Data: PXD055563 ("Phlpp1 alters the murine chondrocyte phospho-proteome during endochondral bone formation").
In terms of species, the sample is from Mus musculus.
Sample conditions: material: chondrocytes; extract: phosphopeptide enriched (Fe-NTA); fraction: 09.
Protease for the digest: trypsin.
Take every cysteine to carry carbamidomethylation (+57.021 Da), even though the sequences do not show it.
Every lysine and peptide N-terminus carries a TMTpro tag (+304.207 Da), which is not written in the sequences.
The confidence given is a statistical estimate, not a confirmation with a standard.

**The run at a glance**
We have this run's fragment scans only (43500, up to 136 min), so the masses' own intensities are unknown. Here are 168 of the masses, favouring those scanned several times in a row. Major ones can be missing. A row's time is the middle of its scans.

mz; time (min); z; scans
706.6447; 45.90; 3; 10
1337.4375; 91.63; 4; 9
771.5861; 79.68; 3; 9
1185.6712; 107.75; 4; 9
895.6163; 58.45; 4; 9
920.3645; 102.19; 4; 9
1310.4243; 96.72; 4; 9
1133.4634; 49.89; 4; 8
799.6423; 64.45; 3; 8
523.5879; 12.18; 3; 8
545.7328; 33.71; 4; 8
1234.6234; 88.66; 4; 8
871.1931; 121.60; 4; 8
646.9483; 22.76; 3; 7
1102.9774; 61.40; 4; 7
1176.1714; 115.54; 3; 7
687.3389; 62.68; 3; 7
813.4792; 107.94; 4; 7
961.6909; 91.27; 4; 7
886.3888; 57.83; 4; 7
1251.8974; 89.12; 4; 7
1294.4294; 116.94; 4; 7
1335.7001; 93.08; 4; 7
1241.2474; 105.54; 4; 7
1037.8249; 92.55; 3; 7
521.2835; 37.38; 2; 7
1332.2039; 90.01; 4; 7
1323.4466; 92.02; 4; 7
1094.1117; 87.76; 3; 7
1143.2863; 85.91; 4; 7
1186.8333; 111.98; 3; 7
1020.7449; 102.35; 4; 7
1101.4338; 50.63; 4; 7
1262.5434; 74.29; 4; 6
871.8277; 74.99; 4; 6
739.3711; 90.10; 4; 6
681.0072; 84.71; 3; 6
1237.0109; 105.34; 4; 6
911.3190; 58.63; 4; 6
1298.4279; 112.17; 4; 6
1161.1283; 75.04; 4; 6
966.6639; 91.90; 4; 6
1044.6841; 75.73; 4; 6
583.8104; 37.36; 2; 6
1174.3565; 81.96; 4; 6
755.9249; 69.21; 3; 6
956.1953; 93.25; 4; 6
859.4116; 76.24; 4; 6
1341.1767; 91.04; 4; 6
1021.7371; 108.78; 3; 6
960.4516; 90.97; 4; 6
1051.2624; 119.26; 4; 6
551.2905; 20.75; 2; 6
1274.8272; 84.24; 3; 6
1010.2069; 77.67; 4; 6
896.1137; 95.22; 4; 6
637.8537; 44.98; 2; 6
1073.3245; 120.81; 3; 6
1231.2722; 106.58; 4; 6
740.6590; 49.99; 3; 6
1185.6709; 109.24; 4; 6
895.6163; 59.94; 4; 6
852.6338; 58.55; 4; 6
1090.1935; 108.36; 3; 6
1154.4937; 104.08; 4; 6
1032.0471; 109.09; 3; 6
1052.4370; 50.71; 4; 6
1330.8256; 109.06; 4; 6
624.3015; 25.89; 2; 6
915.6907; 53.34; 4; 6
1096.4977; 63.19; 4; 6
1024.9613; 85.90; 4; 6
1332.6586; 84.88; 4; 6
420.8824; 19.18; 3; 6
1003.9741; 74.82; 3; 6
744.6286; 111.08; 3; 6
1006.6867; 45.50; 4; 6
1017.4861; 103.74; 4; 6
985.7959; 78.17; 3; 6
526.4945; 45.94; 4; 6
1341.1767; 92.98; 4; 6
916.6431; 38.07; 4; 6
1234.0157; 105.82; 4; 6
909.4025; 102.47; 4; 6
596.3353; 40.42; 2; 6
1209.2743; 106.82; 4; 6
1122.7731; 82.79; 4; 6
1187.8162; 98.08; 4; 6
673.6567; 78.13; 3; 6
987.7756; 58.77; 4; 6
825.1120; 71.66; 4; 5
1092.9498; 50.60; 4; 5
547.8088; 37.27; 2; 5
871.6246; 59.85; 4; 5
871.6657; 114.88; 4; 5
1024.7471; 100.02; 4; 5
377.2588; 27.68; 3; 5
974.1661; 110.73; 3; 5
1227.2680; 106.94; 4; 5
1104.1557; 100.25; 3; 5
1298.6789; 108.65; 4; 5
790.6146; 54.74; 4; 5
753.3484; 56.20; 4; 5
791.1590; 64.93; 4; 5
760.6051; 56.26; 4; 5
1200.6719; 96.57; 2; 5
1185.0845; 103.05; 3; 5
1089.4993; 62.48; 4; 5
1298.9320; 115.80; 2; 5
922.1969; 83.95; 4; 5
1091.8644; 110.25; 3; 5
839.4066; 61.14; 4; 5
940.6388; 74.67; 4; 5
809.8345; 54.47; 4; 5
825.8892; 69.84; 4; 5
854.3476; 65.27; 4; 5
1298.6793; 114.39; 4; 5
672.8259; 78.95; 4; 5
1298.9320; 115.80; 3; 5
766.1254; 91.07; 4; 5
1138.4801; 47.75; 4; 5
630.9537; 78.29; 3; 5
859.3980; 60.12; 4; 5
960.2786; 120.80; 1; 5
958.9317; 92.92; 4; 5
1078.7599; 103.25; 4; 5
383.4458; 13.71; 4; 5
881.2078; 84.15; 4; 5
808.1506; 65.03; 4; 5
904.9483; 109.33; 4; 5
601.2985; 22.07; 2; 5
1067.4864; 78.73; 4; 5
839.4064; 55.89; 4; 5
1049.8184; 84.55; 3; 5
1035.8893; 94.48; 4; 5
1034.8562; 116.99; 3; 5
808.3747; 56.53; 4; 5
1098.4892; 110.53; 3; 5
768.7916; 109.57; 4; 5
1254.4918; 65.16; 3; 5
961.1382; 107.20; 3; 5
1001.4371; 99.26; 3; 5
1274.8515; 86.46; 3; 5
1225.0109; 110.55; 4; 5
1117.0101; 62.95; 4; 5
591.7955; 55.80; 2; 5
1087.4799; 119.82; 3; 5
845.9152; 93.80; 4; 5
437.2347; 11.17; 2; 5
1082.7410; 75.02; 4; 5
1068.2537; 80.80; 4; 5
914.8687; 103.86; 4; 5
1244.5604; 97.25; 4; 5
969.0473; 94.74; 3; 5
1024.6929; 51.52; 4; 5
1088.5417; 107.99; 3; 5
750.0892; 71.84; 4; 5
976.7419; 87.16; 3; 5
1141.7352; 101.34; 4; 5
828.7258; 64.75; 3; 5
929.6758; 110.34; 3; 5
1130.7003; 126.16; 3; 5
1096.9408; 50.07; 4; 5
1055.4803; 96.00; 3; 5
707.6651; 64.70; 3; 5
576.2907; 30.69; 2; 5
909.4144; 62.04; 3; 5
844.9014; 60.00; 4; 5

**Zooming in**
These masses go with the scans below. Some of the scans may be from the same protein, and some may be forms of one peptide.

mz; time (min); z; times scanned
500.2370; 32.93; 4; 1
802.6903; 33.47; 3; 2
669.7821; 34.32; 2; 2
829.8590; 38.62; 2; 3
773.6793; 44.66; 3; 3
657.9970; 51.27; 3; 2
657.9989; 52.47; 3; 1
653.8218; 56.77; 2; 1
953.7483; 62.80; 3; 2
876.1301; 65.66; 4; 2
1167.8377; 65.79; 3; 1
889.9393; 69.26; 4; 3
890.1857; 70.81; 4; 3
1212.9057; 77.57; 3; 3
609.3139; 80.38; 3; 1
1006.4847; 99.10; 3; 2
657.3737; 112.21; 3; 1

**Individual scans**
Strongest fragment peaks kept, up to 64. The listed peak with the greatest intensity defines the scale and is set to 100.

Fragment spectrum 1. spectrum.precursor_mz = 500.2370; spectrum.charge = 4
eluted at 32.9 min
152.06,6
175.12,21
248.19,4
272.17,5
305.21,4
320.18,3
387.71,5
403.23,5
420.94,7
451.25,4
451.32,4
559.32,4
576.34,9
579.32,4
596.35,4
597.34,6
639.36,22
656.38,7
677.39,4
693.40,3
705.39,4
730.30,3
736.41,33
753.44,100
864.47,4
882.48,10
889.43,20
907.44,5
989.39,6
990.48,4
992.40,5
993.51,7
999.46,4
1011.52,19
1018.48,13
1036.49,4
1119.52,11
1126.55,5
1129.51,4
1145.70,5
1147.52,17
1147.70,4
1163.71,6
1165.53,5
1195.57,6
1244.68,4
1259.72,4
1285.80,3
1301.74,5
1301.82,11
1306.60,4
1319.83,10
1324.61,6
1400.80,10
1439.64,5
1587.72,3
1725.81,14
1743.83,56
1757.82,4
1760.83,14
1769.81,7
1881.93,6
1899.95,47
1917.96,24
Candidates, best first:
#1 RDES(ph)DEEPPRVER [99%]
Protein: RIKEN cDNA 2900026A02 gene (2900026A02Rik, A0A1B0GR85)
Assignments:
m/z 753.44: y6
m/z 736.41: y6-NH3
m/z 639.36: y5-NH3
m/z 175.12: y1
m/z 889.43: b5-H3PO4
m/z 1011.52: y8
m/z 1147.52: b7-H3PO4
m/z 1018.48: b6-H3PO4
m/z 882.48: y7
m/z 576.34: b2
m/z 993.51: y8-H2O
m/z 656.38: y5
m/z 1195.57: y10-H3PO4
m/z 1324.61: y11-H3PO4
m/z 387.71: b4-H3PO4++
m/z 1439.64: y12-H3PO4
m/z 1126.55: y9
m/z 403.23: y3
m/z 579.32: internal PPRVE
m/z 305.21: intact tag
m/z 864.47: y7-H2O
m/z 677.39: a3
m/z 999.46: parent++
m/z 559.32: b2-NH3
m/z 705.39: b3
m/z 320.18: y5-NH3++

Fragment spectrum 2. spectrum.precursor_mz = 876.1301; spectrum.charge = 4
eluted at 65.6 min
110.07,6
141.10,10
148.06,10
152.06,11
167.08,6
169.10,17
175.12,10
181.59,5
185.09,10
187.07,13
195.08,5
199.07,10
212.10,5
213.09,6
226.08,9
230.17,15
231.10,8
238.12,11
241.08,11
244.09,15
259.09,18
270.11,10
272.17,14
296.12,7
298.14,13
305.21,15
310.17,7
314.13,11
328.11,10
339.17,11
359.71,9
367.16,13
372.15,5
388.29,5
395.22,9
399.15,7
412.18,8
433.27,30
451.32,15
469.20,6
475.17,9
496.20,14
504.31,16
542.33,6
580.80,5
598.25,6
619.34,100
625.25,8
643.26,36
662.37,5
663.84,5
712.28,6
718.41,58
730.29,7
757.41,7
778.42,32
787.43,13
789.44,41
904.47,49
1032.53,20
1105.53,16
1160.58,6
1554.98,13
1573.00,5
Candidates, best first:
#1 QADVADQQTTELPAENGETENQSPAS(ph)EEE [85%]
#2 something else [15%]
Protein: Non-histone chromosomal protein HMG-14 (Hmgn1, P18608)
Assignments:
m/z 619.34: b3
m/z 718.41: b4
m/z 904.47: b6
m/z 789.44: b5
m/z 643.26: y6-H3PO4
m/z 433.27: b1
m/z 1032.53: b7
m/z 259.09: y2-H2O
m/z 169.10: internal PA
m/z 504.31: b2
m/z 244.09: internal DQ
m/z 305.21: intact tag
m/z 298.14: internal PAE
m/z 187.07: internal AD
m/z 148.06: y1
m/z 141.10: internal PA-CO
m/z 185.09: internal SP
m/z 475.17: y4-H3PO4
m/z 231.10: internal TE
m/z 412.18: internal PAEN
m/z 730.29: y7-H3PO4
m/z 213.09: internal TE-H2O
m/z 469.20: internal PAENG
m/z 1160.58: b8
m/z 167.08: internal SP-H2O
m/z 598.25: internal PAENGE
m/z 372.15: internal DQQ

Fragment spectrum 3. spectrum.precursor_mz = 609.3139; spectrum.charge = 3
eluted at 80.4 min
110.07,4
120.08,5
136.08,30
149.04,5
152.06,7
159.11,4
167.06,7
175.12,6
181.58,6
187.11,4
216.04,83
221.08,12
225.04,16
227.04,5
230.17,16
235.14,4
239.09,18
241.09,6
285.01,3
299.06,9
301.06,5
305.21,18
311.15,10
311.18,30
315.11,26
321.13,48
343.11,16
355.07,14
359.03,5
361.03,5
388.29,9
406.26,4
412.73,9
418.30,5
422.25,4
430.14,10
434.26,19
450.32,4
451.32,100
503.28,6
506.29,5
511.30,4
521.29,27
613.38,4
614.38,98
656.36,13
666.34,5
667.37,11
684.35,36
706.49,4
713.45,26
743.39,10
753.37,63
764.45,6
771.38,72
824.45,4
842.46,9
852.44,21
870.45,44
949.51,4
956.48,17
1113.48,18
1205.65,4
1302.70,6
Candidates, best first:
#1 ESYSVY(ph)VYK [99%]
Protein: Histone H2B type 1-C/E/G (H2bc4, Q6ZWY9) (or a close relative)
Assignments:
m/z 451.32: y1
m/z 614.38: y2
m/z 216.04: Imm-Y(ph)
m/z 771.38: b4
m/z 753.37: b4-H2O
m/z 870.45: b5
m/z 684.35: b3
m/z 136.08: Imm-Y
m/z 521.29: b2
m/z 713.45: y3
m/z 315.11: internal VY(ph)-CO
m/z 852.44: b5-H2O
m/z 434.26: b1
m/z 305.21: intact tag
m/z 1113.48: b6
m/z 956.48: y4
m/z 343.11: internal VY(ph)
m/z 656.36: a3
m/z 430.14: internal SVY(ph)
m/z 743.39: a4
m/z 842.46: a5
m/z 503.28: b2-H2O
m/z 666.34: b3-H2O
m/z 159.11: internal SV-CO
m/z 406.26: a1
m/z 187.11: internal SV

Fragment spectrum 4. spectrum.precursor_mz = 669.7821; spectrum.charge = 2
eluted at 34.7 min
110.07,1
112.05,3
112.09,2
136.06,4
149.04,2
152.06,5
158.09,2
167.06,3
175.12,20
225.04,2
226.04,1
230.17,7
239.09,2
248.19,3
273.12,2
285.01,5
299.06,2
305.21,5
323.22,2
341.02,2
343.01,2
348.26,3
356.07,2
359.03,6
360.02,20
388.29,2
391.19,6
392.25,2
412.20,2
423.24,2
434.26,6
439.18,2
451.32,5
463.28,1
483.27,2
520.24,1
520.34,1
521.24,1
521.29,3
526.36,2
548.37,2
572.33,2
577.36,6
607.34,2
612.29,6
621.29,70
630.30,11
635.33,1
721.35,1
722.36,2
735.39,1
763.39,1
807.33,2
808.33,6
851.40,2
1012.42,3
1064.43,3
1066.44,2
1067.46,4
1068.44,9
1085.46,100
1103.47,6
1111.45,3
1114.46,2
Candidates, best first:
#1 ESMS(ph)ETDR [85%]
#2 something else [15%]
Protein: Histone-lysine N-methyltransferase EHMT1 (Ehmt1, Q5DW34)
Assignments:
m/z 175.12: y1
m/z 434.26: b1
m/z 391.19: y3
m/z 305.21: intact tag
m/z 521.29: b2
m/z 158.09: y1-NH3
m/z 807.33: y7-H3PO4
m/z 112.09: Imm-R-NH3
m/z 273.12: y2-NH3
m/z 520.24: y4
m/z 721.35: b4-H3PO4

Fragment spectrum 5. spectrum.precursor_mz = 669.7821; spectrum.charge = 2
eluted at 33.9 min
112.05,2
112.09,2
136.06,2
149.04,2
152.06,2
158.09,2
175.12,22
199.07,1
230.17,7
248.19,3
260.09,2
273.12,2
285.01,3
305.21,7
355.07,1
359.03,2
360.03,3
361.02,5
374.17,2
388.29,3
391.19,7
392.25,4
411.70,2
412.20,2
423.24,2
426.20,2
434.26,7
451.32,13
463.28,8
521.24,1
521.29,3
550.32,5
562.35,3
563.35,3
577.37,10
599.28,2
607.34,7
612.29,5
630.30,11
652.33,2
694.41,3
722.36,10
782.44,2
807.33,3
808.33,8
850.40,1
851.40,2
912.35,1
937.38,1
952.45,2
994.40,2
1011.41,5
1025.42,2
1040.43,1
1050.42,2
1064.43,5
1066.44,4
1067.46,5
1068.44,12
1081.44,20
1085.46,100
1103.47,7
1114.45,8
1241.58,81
The same precursor as scan 4. Recurring here: that scan's b1, b2, y1 and y3.
Candidates, best first:
#1 ESMS(ph)ETDR [90%]
Protein: Histone-lysine N-methyltransferase EHMT1 (Ehmt1, Q5DW34)
Assignments:
m/z 175.12: y1
m/z 305.21: intact tag
m/z 434.26: b1
m/z 391.19: y3
m/z 521.29: b2
m/z 807.33: y7-H3PO4
m/z 158.09: y1-NH3
m/z 652.33: b3
m/z 273.12: y2-NH3
m/z 374.17: y3-NH3
m/z 112.09: Imm-R-NH3
m/z 850.40: b5-H3PO4

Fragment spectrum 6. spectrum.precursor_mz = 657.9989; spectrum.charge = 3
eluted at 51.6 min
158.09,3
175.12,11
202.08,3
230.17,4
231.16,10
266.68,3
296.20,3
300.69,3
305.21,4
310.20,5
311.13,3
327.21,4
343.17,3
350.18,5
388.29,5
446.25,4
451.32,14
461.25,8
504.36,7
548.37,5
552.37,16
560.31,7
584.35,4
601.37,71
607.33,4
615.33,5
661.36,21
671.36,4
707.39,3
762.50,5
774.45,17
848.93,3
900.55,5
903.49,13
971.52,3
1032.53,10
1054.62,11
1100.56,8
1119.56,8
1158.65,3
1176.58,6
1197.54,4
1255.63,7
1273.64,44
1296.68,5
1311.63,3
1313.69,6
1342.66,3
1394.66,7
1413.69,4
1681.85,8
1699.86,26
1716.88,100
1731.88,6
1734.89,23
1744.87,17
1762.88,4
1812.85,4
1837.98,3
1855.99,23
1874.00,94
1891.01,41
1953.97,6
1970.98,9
Candidates, best first:
#1 RAS(ph)PGSEELTVTNAR [99%]
Protein: Kinesin-like protein KIFC1 (Kifc1, Q9QWT9)
Assignments:
m/z 601.37: b3-H3PO4
m/z 1273.64: y12
m/z 661.36: y6
m/z 774.45: y7
m/z 903.49: y8
m/z 175.12: y1
m/z 231.16: b1++
m/z 1032.53: y9
m/z 1100.56: b8-H3PO4
m/z 461.25: y4
m/z 1119.56: y10
m/z 1394.66: b10-H2O
m/z 504.36: a2
m/z 1255.63: y12-H2O
m/z 560.31: y5
m/z 1176.58: y11
m/z 350.18: b3++
m/z 607.33: b9-H3PO4++
m/z 305.21: intact tag
m/z 1413.69: y14-H3PO4
m/z 671.36: a3
m/z 971.52: b7-H3PO4
m/z 1311.63: b9
m/z 343.17: y3-NH3
m/z 707.39: b11-H3PO4++
m/z 1342.66: y13-H3PO4
m/z 158.09: y1-NH3
m/z 266.68: b2++

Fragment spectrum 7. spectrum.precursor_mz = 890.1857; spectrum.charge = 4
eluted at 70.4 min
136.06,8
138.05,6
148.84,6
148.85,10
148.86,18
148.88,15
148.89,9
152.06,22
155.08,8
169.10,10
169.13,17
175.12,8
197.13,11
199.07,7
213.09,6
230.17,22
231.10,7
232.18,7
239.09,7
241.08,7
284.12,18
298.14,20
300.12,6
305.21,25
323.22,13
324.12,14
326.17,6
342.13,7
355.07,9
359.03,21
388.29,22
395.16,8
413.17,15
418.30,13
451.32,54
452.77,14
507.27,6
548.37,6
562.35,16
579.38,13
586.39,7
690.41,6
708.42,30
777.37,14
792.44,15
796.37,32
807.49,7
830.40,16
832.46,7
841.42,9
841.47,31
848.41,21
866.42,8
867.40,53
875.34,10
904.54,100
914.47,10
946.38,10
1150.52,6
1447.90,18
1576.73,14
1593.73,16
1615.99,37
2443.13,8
Candidates, best first:
#1 SNS(ph)SDAPGEESSSETEKEIPVEQK with an M+1 precursor [40%]
#2 SNSS(ph)DAPGEESSSETEKEIPVEQK with an M+1 precursor [25%]
#3 S(ph)NSSDAPGEESSSETEKEIPVEQK with an M+1 precursor [25%]
Protein: Nucleolar RNA helicase 2 (Ddx21, Q9JIK5)
Assignments under the best match:
m/z 904.54: y5
m/z 451.32: y1
m/z 708.42: y3
m/z 305.21: intact tag
m/z 848.41: b6-H3PO4
m/z 284.12: internal DAP
m/z 562.35: y2-NH3
m/z 413.17: internal PGEE
m/z 792.44: internal ETEK
m/z 777.37: b5-H3PO4
m/z 452.77: y5++
m/z 579.38: y2
m/z 946.38: b6
m/z 875.34: b5
m/z 807.49: y4
m/z 326.17: internal PVE
m/z 690.41: y3-H2O

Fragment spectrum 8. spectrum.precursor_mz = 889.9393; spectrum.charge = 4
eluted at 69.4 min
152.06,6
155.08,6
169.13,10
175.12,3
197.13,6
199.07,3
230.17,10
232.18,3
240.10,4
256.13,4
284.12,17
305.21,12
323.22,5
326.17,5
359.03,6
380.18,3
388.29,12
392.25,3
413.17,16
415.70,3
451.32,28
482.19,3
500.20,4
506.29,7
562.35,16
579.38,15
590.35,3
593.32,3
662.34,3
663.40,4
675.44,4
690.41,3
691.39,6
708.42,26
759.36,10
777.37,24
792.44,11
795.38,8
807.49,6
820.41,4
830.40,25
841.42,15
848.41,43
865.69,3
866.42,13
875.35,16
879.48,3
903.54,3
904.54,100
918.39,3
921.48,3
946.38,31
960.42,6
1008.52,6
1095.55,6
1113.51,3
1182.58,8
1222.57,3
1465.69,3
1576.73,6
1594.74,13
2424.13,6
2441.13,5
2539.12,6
Candidates, best first:
#1 SNSS(ph)DAPGEESSSETEKEIPVEQK [75%]
#2 something else [25%]
Protein: Nucleolar RNA helicase 2 (Ddx21, Q9JIK5), if the peptide is right
Assignments:
m/z 904.54: y5
m/z 848.41: b6-H3PO4
m/z 946.38: b6
m/z 451.32: y1
m/z 708.42: y3
m/z 777.37: b5-H3PO4
m/z 284.12: internal DAP
m/z 413.17: internal PGEE
m/z 875.35: b5
m/z 562.35: y2-NH3
m/z 579.38: y2
m/z 305.21: intact tag
m/z 792.44: internal ETEK
m/z 169.13: internal PV-CO
m/z 506.29: b2
m/z 155.08: internal PG
m/z 691.39: y3-NH3
m/z 807.49: y4
m/z 197.13: internal PV
m/z 326.17: internal PVE
m/z 500.20: internal PGEES
m/z 663.40: internal TEK
m/z 675.44: internal KEI
m/z 593.32: b3
m/z 392.25: b1
m/z 690.41: y3-H2O
m/z 662.34: b4-H3PO4
m/z 918.39: a6

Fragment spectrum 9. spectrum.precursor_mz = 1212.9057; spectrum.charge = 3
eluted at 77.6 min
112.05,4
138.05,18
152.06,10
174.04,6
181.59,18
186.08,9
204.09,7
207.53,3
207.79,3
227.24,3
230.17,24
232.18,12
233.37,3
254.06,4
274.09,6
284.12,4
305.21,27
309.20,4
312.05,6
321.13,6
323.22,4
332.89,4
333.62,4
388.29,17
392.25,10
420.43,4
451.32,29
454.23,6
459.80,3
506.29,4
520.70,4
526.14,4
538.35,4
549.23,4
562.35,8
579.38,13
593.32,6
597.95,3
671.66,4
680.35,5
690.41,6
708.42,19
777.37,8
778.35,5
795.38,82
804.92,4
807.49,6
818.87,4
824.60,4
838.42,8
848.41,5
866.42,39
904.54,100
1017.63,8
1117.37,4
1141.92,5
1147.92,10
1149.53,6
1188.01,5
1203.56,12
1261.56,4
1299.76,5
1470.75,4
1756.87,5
Candidates, best first:
#1 SNSSDAPGEES(ph)S(ph)SETEKEIPVEQK [25%]
#2 SNSSDAPGEES(ph)SS(ph)ETEKEIPVEQK [20%]
#3 SNSSDAPGEESS(ph)S(ph)ETEKEIPVEQK [20%]
#4 SNSSDAPGEES(ph)SSET(ph)EKEIPVEQK [15%]
#5 something else [20%]
Protein: Nucleolar RNA helicase 2 (Ddx21, Q9JIK5), if the peptide is right
Assignments under the best match:
m/z 904.54: y5
m/z 795.38: b5
m/z 866.42: b6
m/z 451.32: y1
m/z 305.21: intact tag
m/z 708.42: y3
m/z 579.38: y2
m/z 392.25: b1
m/z 562.35: y2-NH3
m/z 1017.63: y6
m/z 777.37: b5-H2O
m/z 838.42: a6
m/z 593.32: b3
m/z 807.49: y4
m/z 454.23: internal PVEQ
m/z 1149.53: b9
m/z 690.41: y3-H2O
m/z 848.41: b6-H2O
m/z 778.35: b5-NH3
m/z 680.35: b4
m/z 506.29: b2
m/z 284.12: internal DAP

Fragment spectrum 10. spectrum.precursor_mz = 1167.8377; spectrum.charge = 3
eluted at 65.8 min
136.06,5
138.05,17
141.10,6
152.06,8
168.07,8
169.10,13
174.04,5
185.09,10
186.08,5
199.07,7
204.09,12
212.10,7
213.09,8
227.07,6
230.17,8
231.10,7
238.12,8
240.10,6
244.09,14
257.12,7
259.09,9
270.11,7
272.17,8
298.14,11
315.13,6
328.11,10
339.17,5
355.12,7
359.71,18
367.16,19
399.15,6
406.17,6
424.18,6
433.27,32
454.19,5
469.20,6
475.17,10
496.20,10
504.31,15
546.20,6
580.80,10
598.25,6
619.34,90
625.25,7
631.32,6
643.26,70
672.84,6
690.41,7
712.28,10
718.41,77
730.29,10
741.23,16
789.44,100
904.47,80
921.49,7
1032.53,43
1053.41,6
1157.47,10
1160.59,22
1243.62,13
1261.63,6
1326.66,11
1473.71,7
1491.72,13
Same neutral mass as scan 2, in a different charge state and at about the same time. The peaks in common include scan 2's b1, b2, b3, b4, b5, b6, b7 and b8.
Candidates, best first:
#1 QADVADQQTTELPAENGETENQSPAS(ph)EEE [99%]
Protein: Non-histone chromosomal protein HMG-14 (Hmgn1, P18608)
Assignments:
m/z 789.44: b5
m/z 619.34: b3
m/z 904.47: b6
m/z 718.41: b4
m/z 643.26: y6-H3PO4
m/z 1032.53: b7
m/z 433.27: b1
m/z 1160.59: b8
m/z 741.23: y6
m/z 504.31: b2
m/z 244.09: internal DQ
m/z 169.10: internal PA
m/z 1491.72: b11
m/z 1243.62: b9-H2O
m/z 298.14: internal PAE
m/z 475.17: y4-H3PO4
m/z 730.29: y7-H3PO4
m/z 185.09: internal SP
m/z 259.09: y2-H2O
m/z 213.09: internal TE-H2O
m/z 1473.71: b11-H2O
m/z 690.41: a4
m/z 257.12: internal QQ
m/z 231.10: internal TE
m/z 315.13: internal ADQ
m/z 141.10: internal PA-CO
m/z 546.20: y5-H3PO4
m/z 1261.63: b9
m/z 598.25: internal PAENGE
m/z 469.20: internal PAENG

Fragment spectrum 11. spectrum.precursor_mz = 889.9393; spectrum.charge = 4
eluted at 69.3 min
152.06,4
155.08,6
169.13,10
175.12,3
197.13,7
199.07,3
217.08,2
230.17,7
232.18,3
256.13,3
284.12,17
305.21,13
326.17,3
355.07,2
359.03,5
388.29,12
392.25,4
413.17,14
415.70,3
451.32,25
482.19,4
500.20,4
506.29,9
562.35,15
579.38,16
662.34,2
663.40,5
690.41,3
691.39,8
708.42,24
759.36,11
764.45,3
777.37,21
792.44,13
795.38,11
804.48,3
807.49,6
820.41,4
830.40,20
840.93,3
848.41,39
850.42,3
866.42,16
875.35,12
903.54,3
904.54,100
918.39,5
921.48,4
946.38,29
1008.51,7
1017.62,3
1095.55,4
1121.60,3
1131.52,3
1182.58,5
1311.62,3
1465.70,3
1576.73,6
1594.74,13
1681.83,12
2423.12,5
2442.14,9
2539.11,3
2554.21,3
Candidates, best first:
#1 SNS(ph)SDAPGEESSSETEKEIPVEQK [55%]
#2 SNSS(ph)DAPGEESSSETEKEIPVEQK [40%]
Protein: Nucleolar RNA helicase 2 (Ddx21, Q9JIK5)
Assignments under the best match:
m/z 904.54: y5
m/z 848.41: b6-H3PO4
m/z 946.38: b6
m/z 451.32: y1
m/z 708.42: y3
m/z 777.37: b5-H3PO4
m/z 284.12: internal DAP
m/z 579.38: y2
m/z 562.35: y2-NH3
m/z 413.17: internal PGEE
m/z 305.21: intact tag
m/z 792.44: internal ETEK
m/z 875.35: b5
m/z 169.13: internal PV-CO
m/z 2442.14: b18-H3PO4
m/z 506.29: b2
m/z 691.39: y3-NH3
m/z 197.13: internal PV
m/z 807.49: y4
m/z 155.08: internal PG
m/z 663.40: internal TEK
m/z 918.39: a6
m/z 500.20: internal PGEES
m/z 392.25: b1
m/z 690.41: y3-H2O
m/z 1131.52: b9-H3PO4
m/z 1017.62: y6
m/z 326.17: internal PVE
m/z 804.48: internal EKEI
m/z 199.07: internal ES-H2O
m/z 662.34: b4-H3PO4
m/z 217.08: internal ES

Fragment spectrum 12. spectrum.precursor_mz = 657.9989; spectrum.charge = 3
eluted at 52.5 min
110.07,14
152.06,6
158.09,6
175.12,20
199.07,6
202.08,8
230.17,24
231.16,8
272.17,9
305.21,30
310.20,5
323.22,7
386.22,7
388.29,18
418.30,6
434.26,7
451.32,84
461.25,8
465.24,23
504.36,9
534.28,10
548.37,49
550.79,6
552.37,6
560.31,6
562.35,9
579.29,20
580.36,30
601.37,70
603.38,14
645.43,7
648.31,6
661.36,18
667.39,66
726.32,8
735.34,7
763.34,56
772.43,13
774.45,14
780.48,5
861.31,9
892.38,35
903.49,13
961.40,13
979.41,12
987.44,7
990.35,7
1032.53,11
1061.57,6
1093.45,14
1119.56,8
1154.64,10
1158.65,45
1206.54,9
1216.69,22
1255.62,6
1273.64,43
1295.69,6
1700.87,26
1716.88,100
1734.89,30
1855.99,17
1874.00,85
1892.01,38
The same precursor as scan 6. Shared peaks include scan 6's y4, y5, y6, y7, y8, y9, y10 and y12.
Candidates, best first:
#1 RAS(ph)PGSEELTVTNAR [95%]
Protein: Kinesin-like protein KIFC1 (Kifc1, Q9QWT9)
Assignments:
m/z 601.37: b3-H3PO4
m/z 1273.64: y12
m/z 305.21: intact tag
m/z 175.12: y1
m/z 661.36: y6
m/z 774.45: y7
m/z 903.49: y8
m/z 1032.53: y9
m/z 504.36: a2
m/z 461.25: y4
m/z 231.16: b1++
m/z 1119.56: y10
m/z 560.31: y5
m/z 158.09: y1-NH3
m/z 1255.62: y12-H2O
m/z 550.79: b8-H3PO4++

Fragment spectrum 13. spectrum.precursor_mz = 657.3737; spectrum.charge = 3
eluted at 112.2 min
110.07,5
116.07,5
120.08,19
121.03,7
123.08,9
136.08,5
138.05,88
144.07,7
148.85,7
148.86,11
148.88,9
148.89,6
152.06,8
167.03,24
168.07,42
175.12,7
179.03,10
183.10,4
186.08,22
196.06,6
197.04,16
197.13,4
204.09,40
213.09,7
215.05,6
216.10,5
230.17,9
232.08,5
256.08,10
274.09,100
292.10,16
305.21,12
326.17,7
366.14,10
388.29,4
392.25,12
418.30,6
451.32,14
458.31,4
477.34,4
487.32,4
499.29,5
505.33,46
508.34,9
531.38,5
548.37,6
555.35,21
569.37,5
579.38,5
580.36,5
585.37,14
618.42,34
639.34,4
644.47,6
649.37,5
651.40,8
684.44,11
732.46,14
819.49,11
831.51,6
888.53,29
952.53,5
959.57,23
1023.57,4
Candidates, best first:
#1 SLINSQAGFVTM(ox)ILR [99%]
Protein: Nucleolar RNA helicase 2 (Ddx21, Q9JIK5)
Assignments:
m/z 505.33: b2
m/z 618.42: b3
m/z 888.53: y8-CH4SO
m/z 959.57: y9-CH4SO
m/z 120.08: Imm-F
m/z 585.37: y5-CH4SO
m/z 732.46: b4
m/z 305.21: intact tag
m/z 392.25: b1
m/z 819.49: b5
m/z 684.44: y6-CH4SO
m/z 175.12: y1
m/z 831.51: y7-CH4SO
m/z 649.37: y5
m/z 952.53: y8
m/z 1023.57: y9
m/z 487.32: b2-H2O
m/z 477.34: a2

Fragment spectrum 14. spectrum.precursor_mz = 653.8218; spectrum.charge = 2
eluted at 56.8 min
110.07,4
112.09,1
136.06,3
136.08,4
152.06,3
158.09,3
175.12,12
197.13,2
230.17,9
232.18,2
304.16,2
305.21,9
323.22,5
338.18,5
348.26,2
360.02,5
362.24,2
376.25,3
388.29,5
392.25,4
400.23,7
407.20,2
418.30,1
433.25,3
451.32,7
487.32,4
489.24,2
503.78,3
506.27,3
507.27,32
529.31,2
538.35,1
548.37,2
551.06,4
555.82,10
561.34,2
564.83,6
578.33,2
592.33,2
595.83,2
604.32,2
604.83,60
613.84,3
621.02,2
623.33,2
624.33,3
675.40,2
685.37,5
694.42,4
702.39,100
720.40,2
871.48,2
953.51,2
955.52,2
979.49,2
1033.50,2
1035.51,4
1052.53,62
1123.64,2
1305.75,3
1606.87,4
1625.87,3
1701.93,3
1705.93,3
Candidates, best first:
#1 SDPVVS(ph)YR [99%]
Protein: Elongation factor 2 (Eef2, P58252)
Assignments:
m/z 702.39: y6-H3PO4
m/z 604.83: parent-H3PO4++
m/z 507.27: b2
m/z 175.12: y1
m/z 305.21: intact tag
m/z 338.18: y2
m/z 136.08: Imm-Y
m/z 392.25: b1
m/z 158.09: y1-NH3
m/z 506.27: y4-H3PO4
m/z 407.20: y3-H3PO4
m/z 604.32: b3
m/z 871.48: b6-H3PO4
m/z 197.13: internal PV
m/z 112.09: Imm-R-NH3

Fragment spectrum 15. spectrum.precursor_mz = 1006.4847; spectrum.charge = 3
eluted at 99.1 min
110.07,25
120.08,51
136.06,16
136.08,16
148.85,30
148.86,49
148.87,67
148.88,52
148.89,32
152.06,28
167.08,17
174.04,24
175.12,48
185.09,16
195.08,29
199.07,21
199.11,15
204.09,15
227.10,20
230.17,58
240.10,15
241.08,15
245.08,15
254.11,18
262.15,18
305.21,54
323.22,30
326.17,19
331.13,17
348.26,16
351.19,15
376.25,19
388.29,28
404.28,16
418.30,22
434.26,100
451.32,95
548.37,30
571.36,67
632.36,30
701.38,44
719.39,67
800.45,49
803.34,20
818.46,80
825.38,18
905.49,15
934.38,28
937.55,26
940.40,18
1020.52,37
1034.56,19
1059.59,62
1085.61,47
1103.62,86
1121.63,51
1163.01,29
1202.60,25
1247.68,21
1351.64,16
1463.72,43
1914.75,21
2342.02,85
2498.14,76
Candidates, best first:
#1 EPTSVSDS(ph)ENIAAIPSPVTS(ph)PVLSR [60%]
#2 EPTSVSDSENIAAIPS(ph)PVTS(ph)PVLSR [15%]
#3 EPTSVSDS(ph)ENIAAIPSPVT(ph)SPVLSR [10%]
#4 something else [15%]
Protein: Phospholipase DDHD1 (Ddhd1, Q80YA3)
Assignments under the best match:
m/z 434.26: b1
m/z 818.46: b5
m/z 719.39: b4
m/z 571.36: y5
m/z 305.21: intact tag
m/z 1121.63: y11-H3PO4
m/z 800.45: b5-H2O
m/z 175.12: y1
m/z 701.38: b4-H2O
m/z 1020.52: b7
m/z 632.36: b3
m/z 937.55: y9-H3PO4
m/z 262.15: y2
m/z 905.49: b6

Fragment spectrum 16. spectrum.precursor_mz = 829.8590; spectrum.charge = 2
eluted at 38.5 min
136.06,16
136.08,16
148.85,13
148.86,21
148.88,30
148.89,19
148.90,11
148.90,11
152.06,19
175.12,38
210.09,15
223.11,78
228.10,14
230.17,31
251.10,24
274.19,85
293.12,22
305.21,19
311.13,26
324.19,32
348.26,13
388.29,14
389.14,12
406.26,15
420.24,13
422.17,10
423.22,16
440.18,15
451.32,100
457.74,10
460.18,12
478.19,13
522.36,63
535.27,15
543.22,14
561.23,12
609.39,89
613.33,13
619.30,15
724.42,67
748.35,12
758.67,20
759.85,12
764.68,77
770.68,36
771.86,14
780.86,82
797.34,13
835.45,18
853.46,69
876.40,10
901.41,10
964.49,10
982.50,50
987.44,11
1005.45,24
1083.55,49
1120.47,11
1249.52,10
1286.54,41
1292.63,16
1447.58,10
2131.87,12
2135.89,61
Candidates, best first: no confident match

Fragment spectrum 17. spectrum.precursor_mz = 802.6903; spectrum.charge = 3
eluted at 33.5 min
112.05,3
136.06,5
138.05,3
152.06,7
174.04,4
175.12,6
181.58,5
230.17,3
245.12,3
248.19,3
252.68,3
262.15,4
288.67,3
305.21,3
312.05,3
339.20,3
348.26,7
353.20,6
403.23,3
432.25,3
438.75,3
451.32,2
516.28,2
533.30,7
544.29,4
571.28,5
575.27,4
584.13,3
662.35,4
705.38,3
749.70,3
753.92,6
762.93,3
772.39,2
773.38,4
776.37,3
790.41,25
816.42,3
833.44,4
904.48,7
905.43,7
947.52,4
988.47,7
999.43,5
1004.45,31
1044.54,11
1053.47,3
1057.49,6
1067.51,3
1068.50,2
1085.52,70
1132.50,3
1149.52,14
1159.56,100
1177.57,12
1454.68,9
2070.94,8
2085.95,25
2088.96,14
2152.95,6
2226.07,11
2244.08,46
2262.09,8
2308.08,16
Candidates, best first:
#1 RDEQAAS(ph)DPM(ox)DQETAVSR [99%]
Protein: a variant or close relative of Protein MON2 homolog (Mon2, Q80TL7)
Assignments:
m/z 1159.56: b8-H3PO4
m/z 1085.52: y10-CH4SO
m/z 790.41: y7
m/z 1149.52: y10
m/z 1044.54: b7-H3PO4
m/z 905.43: y8
m/z 988.47: y9-CH4SO
m/z 533.30: y5
m/z 904.48: b5
m/z 175.12: y1
m/z 353.20: b3++
m/z 833.44: b4
m/z 575.27: y10++
m/z 773.38: y7-NH3
m/z 662.35: y6
m/z 262.15: y2
m/z 245.12: y2-NH3
m/z 305.21: intact tag
m/z 288.67: b2++
m/z 816.42: b4-NH3
m/z 1132.50: y10-NH3
m/z 432.25: y4
m/z 705.38: b3
m/z 772.39: y7-H2O
m/z 516.28: y5-NH3

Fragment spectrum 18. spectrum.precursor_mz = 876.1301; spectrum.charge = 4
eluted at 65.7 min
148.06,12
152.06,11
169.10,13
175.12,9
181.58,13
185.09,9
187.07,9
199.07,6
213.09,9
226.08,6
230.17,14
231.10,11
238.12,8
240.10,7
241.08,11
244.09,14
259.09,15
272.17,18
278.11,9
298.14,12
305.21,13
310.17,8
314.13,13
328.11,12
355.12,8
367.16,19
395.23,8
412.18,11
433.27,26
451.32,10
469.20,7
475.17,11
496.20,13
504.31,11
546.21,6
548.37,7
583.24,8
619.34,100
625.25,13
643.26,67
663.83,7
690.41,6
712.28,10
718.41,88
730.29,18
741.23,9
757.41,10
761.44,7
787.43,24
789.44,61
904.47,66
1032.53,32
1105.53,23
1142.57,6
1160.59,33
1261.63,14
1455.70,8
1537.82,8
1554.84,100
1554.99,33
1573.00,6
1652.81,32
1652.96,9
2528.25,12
Same precursor as scan 2 and at about the same time. Recurring here: scan 2's b2, b3, b4, b5, b6, b7, b8 and y1.
Candidates, best first:
#1 QADVADQQTTELPAENGETENQSPAS(ph)EEE [99%]
Protein: Non-histone chromosomal protein HMG-14 (Hmgn1, P18608)
Assignments:
m/z 619.34: b3
m/z 718.41: b4
m/z 643.26: y6-H3PO4
m/z 904.47: b6
m/z 789.44: b5
m/z 1160.59: b8
m/z 1032.53: b7
m/z 433.27: b1
m/z 730.29: y7-H3PO4
m/z 259.09: y2-H2O
m/z 244.09: internal DQ
m/z 1261.63: b9
m/z 169.10: internal PA
m/z 305.21: intact tag
m/z 298.14: internal PAE
m/z 148.06: y1
m/z 504.31: b2
m/z 231.10: internal TE
m/z 412.18: internal PAEN
m/z 475.17: y4-H3PO4
m/z 213.09: internal TE-H2O
m/z 187.07: internal AD
m/z 185.09: internal SP
m/z 741.23: y6
m/z 469.20: internal PAENG
m/z 546.21: y5-H3PO4
m/z 1142.57: b8-H2O
m/z 690.41: a4

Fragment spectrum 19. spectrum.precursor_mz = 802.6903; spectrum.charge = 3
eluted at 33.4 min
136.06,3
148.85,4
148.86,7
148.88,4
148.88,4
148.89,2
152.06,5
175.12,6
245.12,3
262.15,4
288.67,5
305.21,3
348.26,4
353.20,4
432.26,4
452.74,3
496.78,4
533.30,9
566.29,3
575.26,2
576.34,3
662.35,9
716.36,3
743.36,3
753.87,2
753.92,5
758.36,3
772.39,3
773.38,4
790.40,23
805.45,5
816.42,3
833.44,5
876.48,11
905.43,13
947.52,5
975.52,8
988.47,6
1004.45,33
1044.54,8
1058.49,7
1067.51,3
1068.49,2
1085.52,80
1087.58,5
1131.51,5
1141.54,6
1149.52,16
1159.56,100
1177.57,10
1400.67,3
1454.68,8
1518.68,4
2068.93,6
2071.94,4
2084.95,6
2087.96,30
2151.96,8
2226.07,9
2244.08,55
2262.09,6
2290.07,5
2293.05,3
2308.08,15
Same precursor as scan 17 and at about the same time. The peaks in common include scan 17's y2, y4, y5, y6, y7, y8, y10 and y10++.
Candidates, best first:
#1 RDEQAAS(ph)DPM(ox)DQETAVSR [99%]
Protein: a variant or close relative of Protein MON2 homolog (Mon2, Q80TL7)
Assignments:
m/z 1159.56: b8-H3PO4
m/z 1085.52: y10-CH4SO
m/z 790.40: y7
m/z 1149.52: y10
m/z 905.43: y8
m/z 533.30: y5
m/z 662.35: y6
m/z 975.52: b6
m/z 1044.54: b7-H3PO4
m/z 988.47: y9-CH4SO
m/z 175.12: y1
m/z 1131.51: y10-H2O
m/z 947.52: a6
m/z 288.67: b2++
m/z 805.45: a4
m/z 833.44: b4
m/z 1518.68: b11-H3PO4
m/z 773.38: y7-NH3
m/z 262.15: y2
m/z 353.20: b3++
m/z 432.26: y4
m/z 816.42: b4-NH3
m/z 452.74: b5++
m/z 245.12: y2-NH3
m/z 772.39: y7-H2O
m/z 305.21: intact tag
m/z 576.34: b2
m/z 575.26: y10++

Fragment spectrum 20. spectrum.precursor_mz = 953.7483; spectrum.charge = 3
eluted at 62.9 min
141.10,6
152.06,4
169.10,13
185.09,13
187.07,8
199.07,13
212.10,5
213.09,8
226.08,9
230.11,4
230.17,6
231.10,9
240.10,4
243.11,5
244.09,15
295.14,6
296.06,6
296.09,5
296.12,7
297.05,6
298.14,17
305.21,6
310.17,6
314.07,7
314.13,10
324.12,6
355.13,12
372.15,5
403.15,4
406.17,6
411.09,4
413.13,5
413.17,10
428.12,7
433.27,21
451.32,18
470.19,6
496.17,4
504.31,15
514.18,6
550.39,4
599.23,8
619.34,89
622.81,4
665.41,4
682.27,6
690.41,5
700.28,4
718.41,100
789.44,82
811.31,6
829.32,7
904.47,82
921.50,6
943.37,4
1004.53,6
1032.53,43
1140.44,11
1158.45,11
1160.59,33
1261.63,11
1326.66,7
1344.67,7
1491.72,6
Against scan 10, this peptide measures about 642.27 Da lighter. Recurring here: scan 10's b3, b4, b5, b6, b7, b8, b9 and b11.
Candidates, best first:
#1 QADVADQQTTELPAENGETENQS(ph) [90%]
Protein: Non-histone chromosomal protein HMG-14 (Hmgn1, P18608)
Assignments:
m/z 718.41: b4
m/z 619.34: b3
m/z 789.44: b5
m/z 904.47: b6
m/z 1032.53: b7
m/z 1160.59: b8
m/z 433.27: b1
m/z 298.14: internal PAE
m/z 504.31: b2
m/z 244.09: internal DQ
m/z 169.10: internal PA
m/z 1261.63: b9
m/z 231.10: internal TE
m/z 187.07: internal AD
m/z 213.09: internal TE-H2O
m/z 314.07: y2
m/z 1344.67: b10-H2O
m/z 428.12: y3
m/z 296.06: y2-H2O
m/z 141.10: internal PA-CO
m/z 305.21: intact tag
m/z 1491.72: b11
m/z 297.05: y2-NH3
m/z 1004.53: a7
m/z 212.10: internal QT-H2O
m/z 243.11: internal NQ
m/z 690.41: a4
m/z 372.15: internal DQQ
m/z 411.09: y3-NH3
m/z 230.11: internal QT

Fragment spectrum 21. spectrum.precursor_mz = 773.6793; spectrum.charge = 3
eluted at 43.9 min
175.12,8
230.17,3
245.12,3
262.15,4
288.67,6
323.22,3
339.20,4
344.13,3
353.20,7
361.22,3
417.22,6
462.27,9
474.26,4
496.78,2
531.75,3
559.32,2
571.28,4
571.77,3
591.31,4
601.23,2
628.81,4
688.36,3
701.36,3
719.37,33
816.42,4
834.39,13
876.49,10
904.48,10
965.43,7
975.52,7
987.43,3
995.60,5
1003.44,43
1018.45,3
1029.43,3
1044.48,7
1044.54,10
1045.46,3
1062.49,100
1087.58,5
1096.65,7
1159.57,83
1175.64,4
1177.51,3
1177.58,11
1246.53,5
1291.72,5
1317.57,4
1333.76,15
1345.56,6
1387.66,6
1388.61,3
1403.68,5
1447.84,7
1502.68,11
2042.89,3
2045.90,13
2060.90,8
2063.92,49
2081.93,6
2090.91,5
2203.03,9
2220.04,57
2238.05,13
Candidates, best first:
#1 RDEQAAS(ph)DPMDQETVSR [99%]
Protein: Protein MON2 homolog (Mon2, Q80TL7)
Assignments:
m/z 1062.49: y9
m/z 1159.57: b8-H3PO4
m/z 719.37: y6
m/z 834.39: y7
m/z 1502.68: b11-H3PO4
m/z 904.48: b5
m/z 1044.54: b7-H3PO4
m/z 876.49: a5
m/z 462.27: y4
m/z 175.12: y1
m/z 975.52: b6
m/z 965.43: y8
m/z 1044.48: y9-H2O
m/z 353.20: b3++
m/z 417.22: b4++
m/z 288.67: b2++
m/z 1387.66: b10-H3PO4
m/z 1246.53: y11-H3PO4
m/z 591.31: y5
m/z 628.81: b9-H3PO4++
m/z 1317.57: y12-H3PO4
m/z 262.15: y2
m/z 816.42: b4-NH3
m/z 1388.61: y13-H3PO4
m/z 1045.46: y9-NH3
m/z 701.36: y6-H2O
m/z 245.12: y2-NH3
m/z 531.75: y9++
m/z 688.36: b3-NH3
m/z 361.22: y3
m/z 344.13: internal DPM
m/z 1177.51: y10
m/z 601.23: internal PMDQE
m/z 559.32: b2-NH3

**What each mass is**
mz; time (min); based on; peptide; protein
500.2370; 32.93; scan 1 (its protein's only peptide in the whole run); RDES(ph)DEEPPRVER; RIKEN cDNA 2900026A02 gene (A0A1B0GR85) (rests on one peptide)
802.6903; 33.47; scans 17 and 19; RDEQAAS(ph)DPM(ox)DQETAVSR; a variant or close relative of Mon2
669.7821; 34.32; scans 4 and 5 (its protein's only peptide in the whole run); ESMS(ph)ETDR; Ehmt1 (rests on one peptide)
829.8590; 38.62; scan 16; unknown; -
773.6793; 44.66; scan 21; RDEQAAS(ph)DPMDQETVSR; Mon2
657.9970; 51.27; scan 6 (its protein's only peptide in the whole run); RAS(ph)PGSEELTVTNAR; Kifc1 (rests on one peptide)
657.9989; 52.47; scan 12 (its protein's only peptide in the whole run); RAS(ph)PGSEELTVTNAR; Kifc1 (rests on one peptide)
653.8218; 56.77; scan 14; SDPVVS(ph)YR; Eef2
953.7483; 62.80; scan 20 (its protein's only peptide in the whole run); QADVADQQTTELPAENGETENQS(ph); Hmgn1 (rests on one peptide)
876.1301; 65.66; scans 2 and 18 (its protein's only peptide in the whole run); QADVADQQTTELPAENGETENQSPAS(ph)EEE; Hmgn1 (rests on one peptide)
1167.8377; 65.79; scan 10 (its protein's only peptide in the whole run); QADVADQQTTELPAENGETENQSPAS(ph)EEE; Hmgn1 (rests on one peptide)
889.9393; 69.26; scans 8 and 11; SNSS(ph)DAPGEESSSETEKEIPVEQK (uncertain); Ddx21, if the peptide is right
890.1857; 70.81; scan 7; SNS(ph)SDAPGEESSSETEKEIPVEQK with an M+1 precursor (site uncertain); Ddx21
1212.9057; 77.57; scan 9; SNSSDAPGEES(ph)S(ph)SETEKEIPVEQK (only a guess); Ddx21, if the peptide is right
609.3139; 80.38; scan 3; ESYSVY(ph)VYK; H2bc4 (or a close relative)
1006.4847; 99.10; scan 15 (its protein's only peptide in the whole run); EPTSVSDS(ph)ENIAAIPSPVTS(ph)PVLSR (site uncertain); Ddhd1 (rests on one peptide)
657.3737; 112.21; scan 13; SLINSQAGFVTM(ox)ILR; Ddx21

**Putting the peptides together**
- Scans 2, 10, 18 and 20: 2 peptides of Non-histone chromosomal protein HMG-14 (Hmgn1, P18608). These scans cover residues 62-90 of its 96 residues.
- Scans 7, 11 and 13: 2 peptides of Nucleolar RNA helicase 2 (Ddx21, Q9JIK5). These scans cover residues 233-256 and 700-714 of its 851 residues. Scans 8 and 9 may belong here too.
- Scans 17, 19 and 21: 2 peptides of Protein MON2 homolog (Mon2, Q80TL7) or of its close relatives.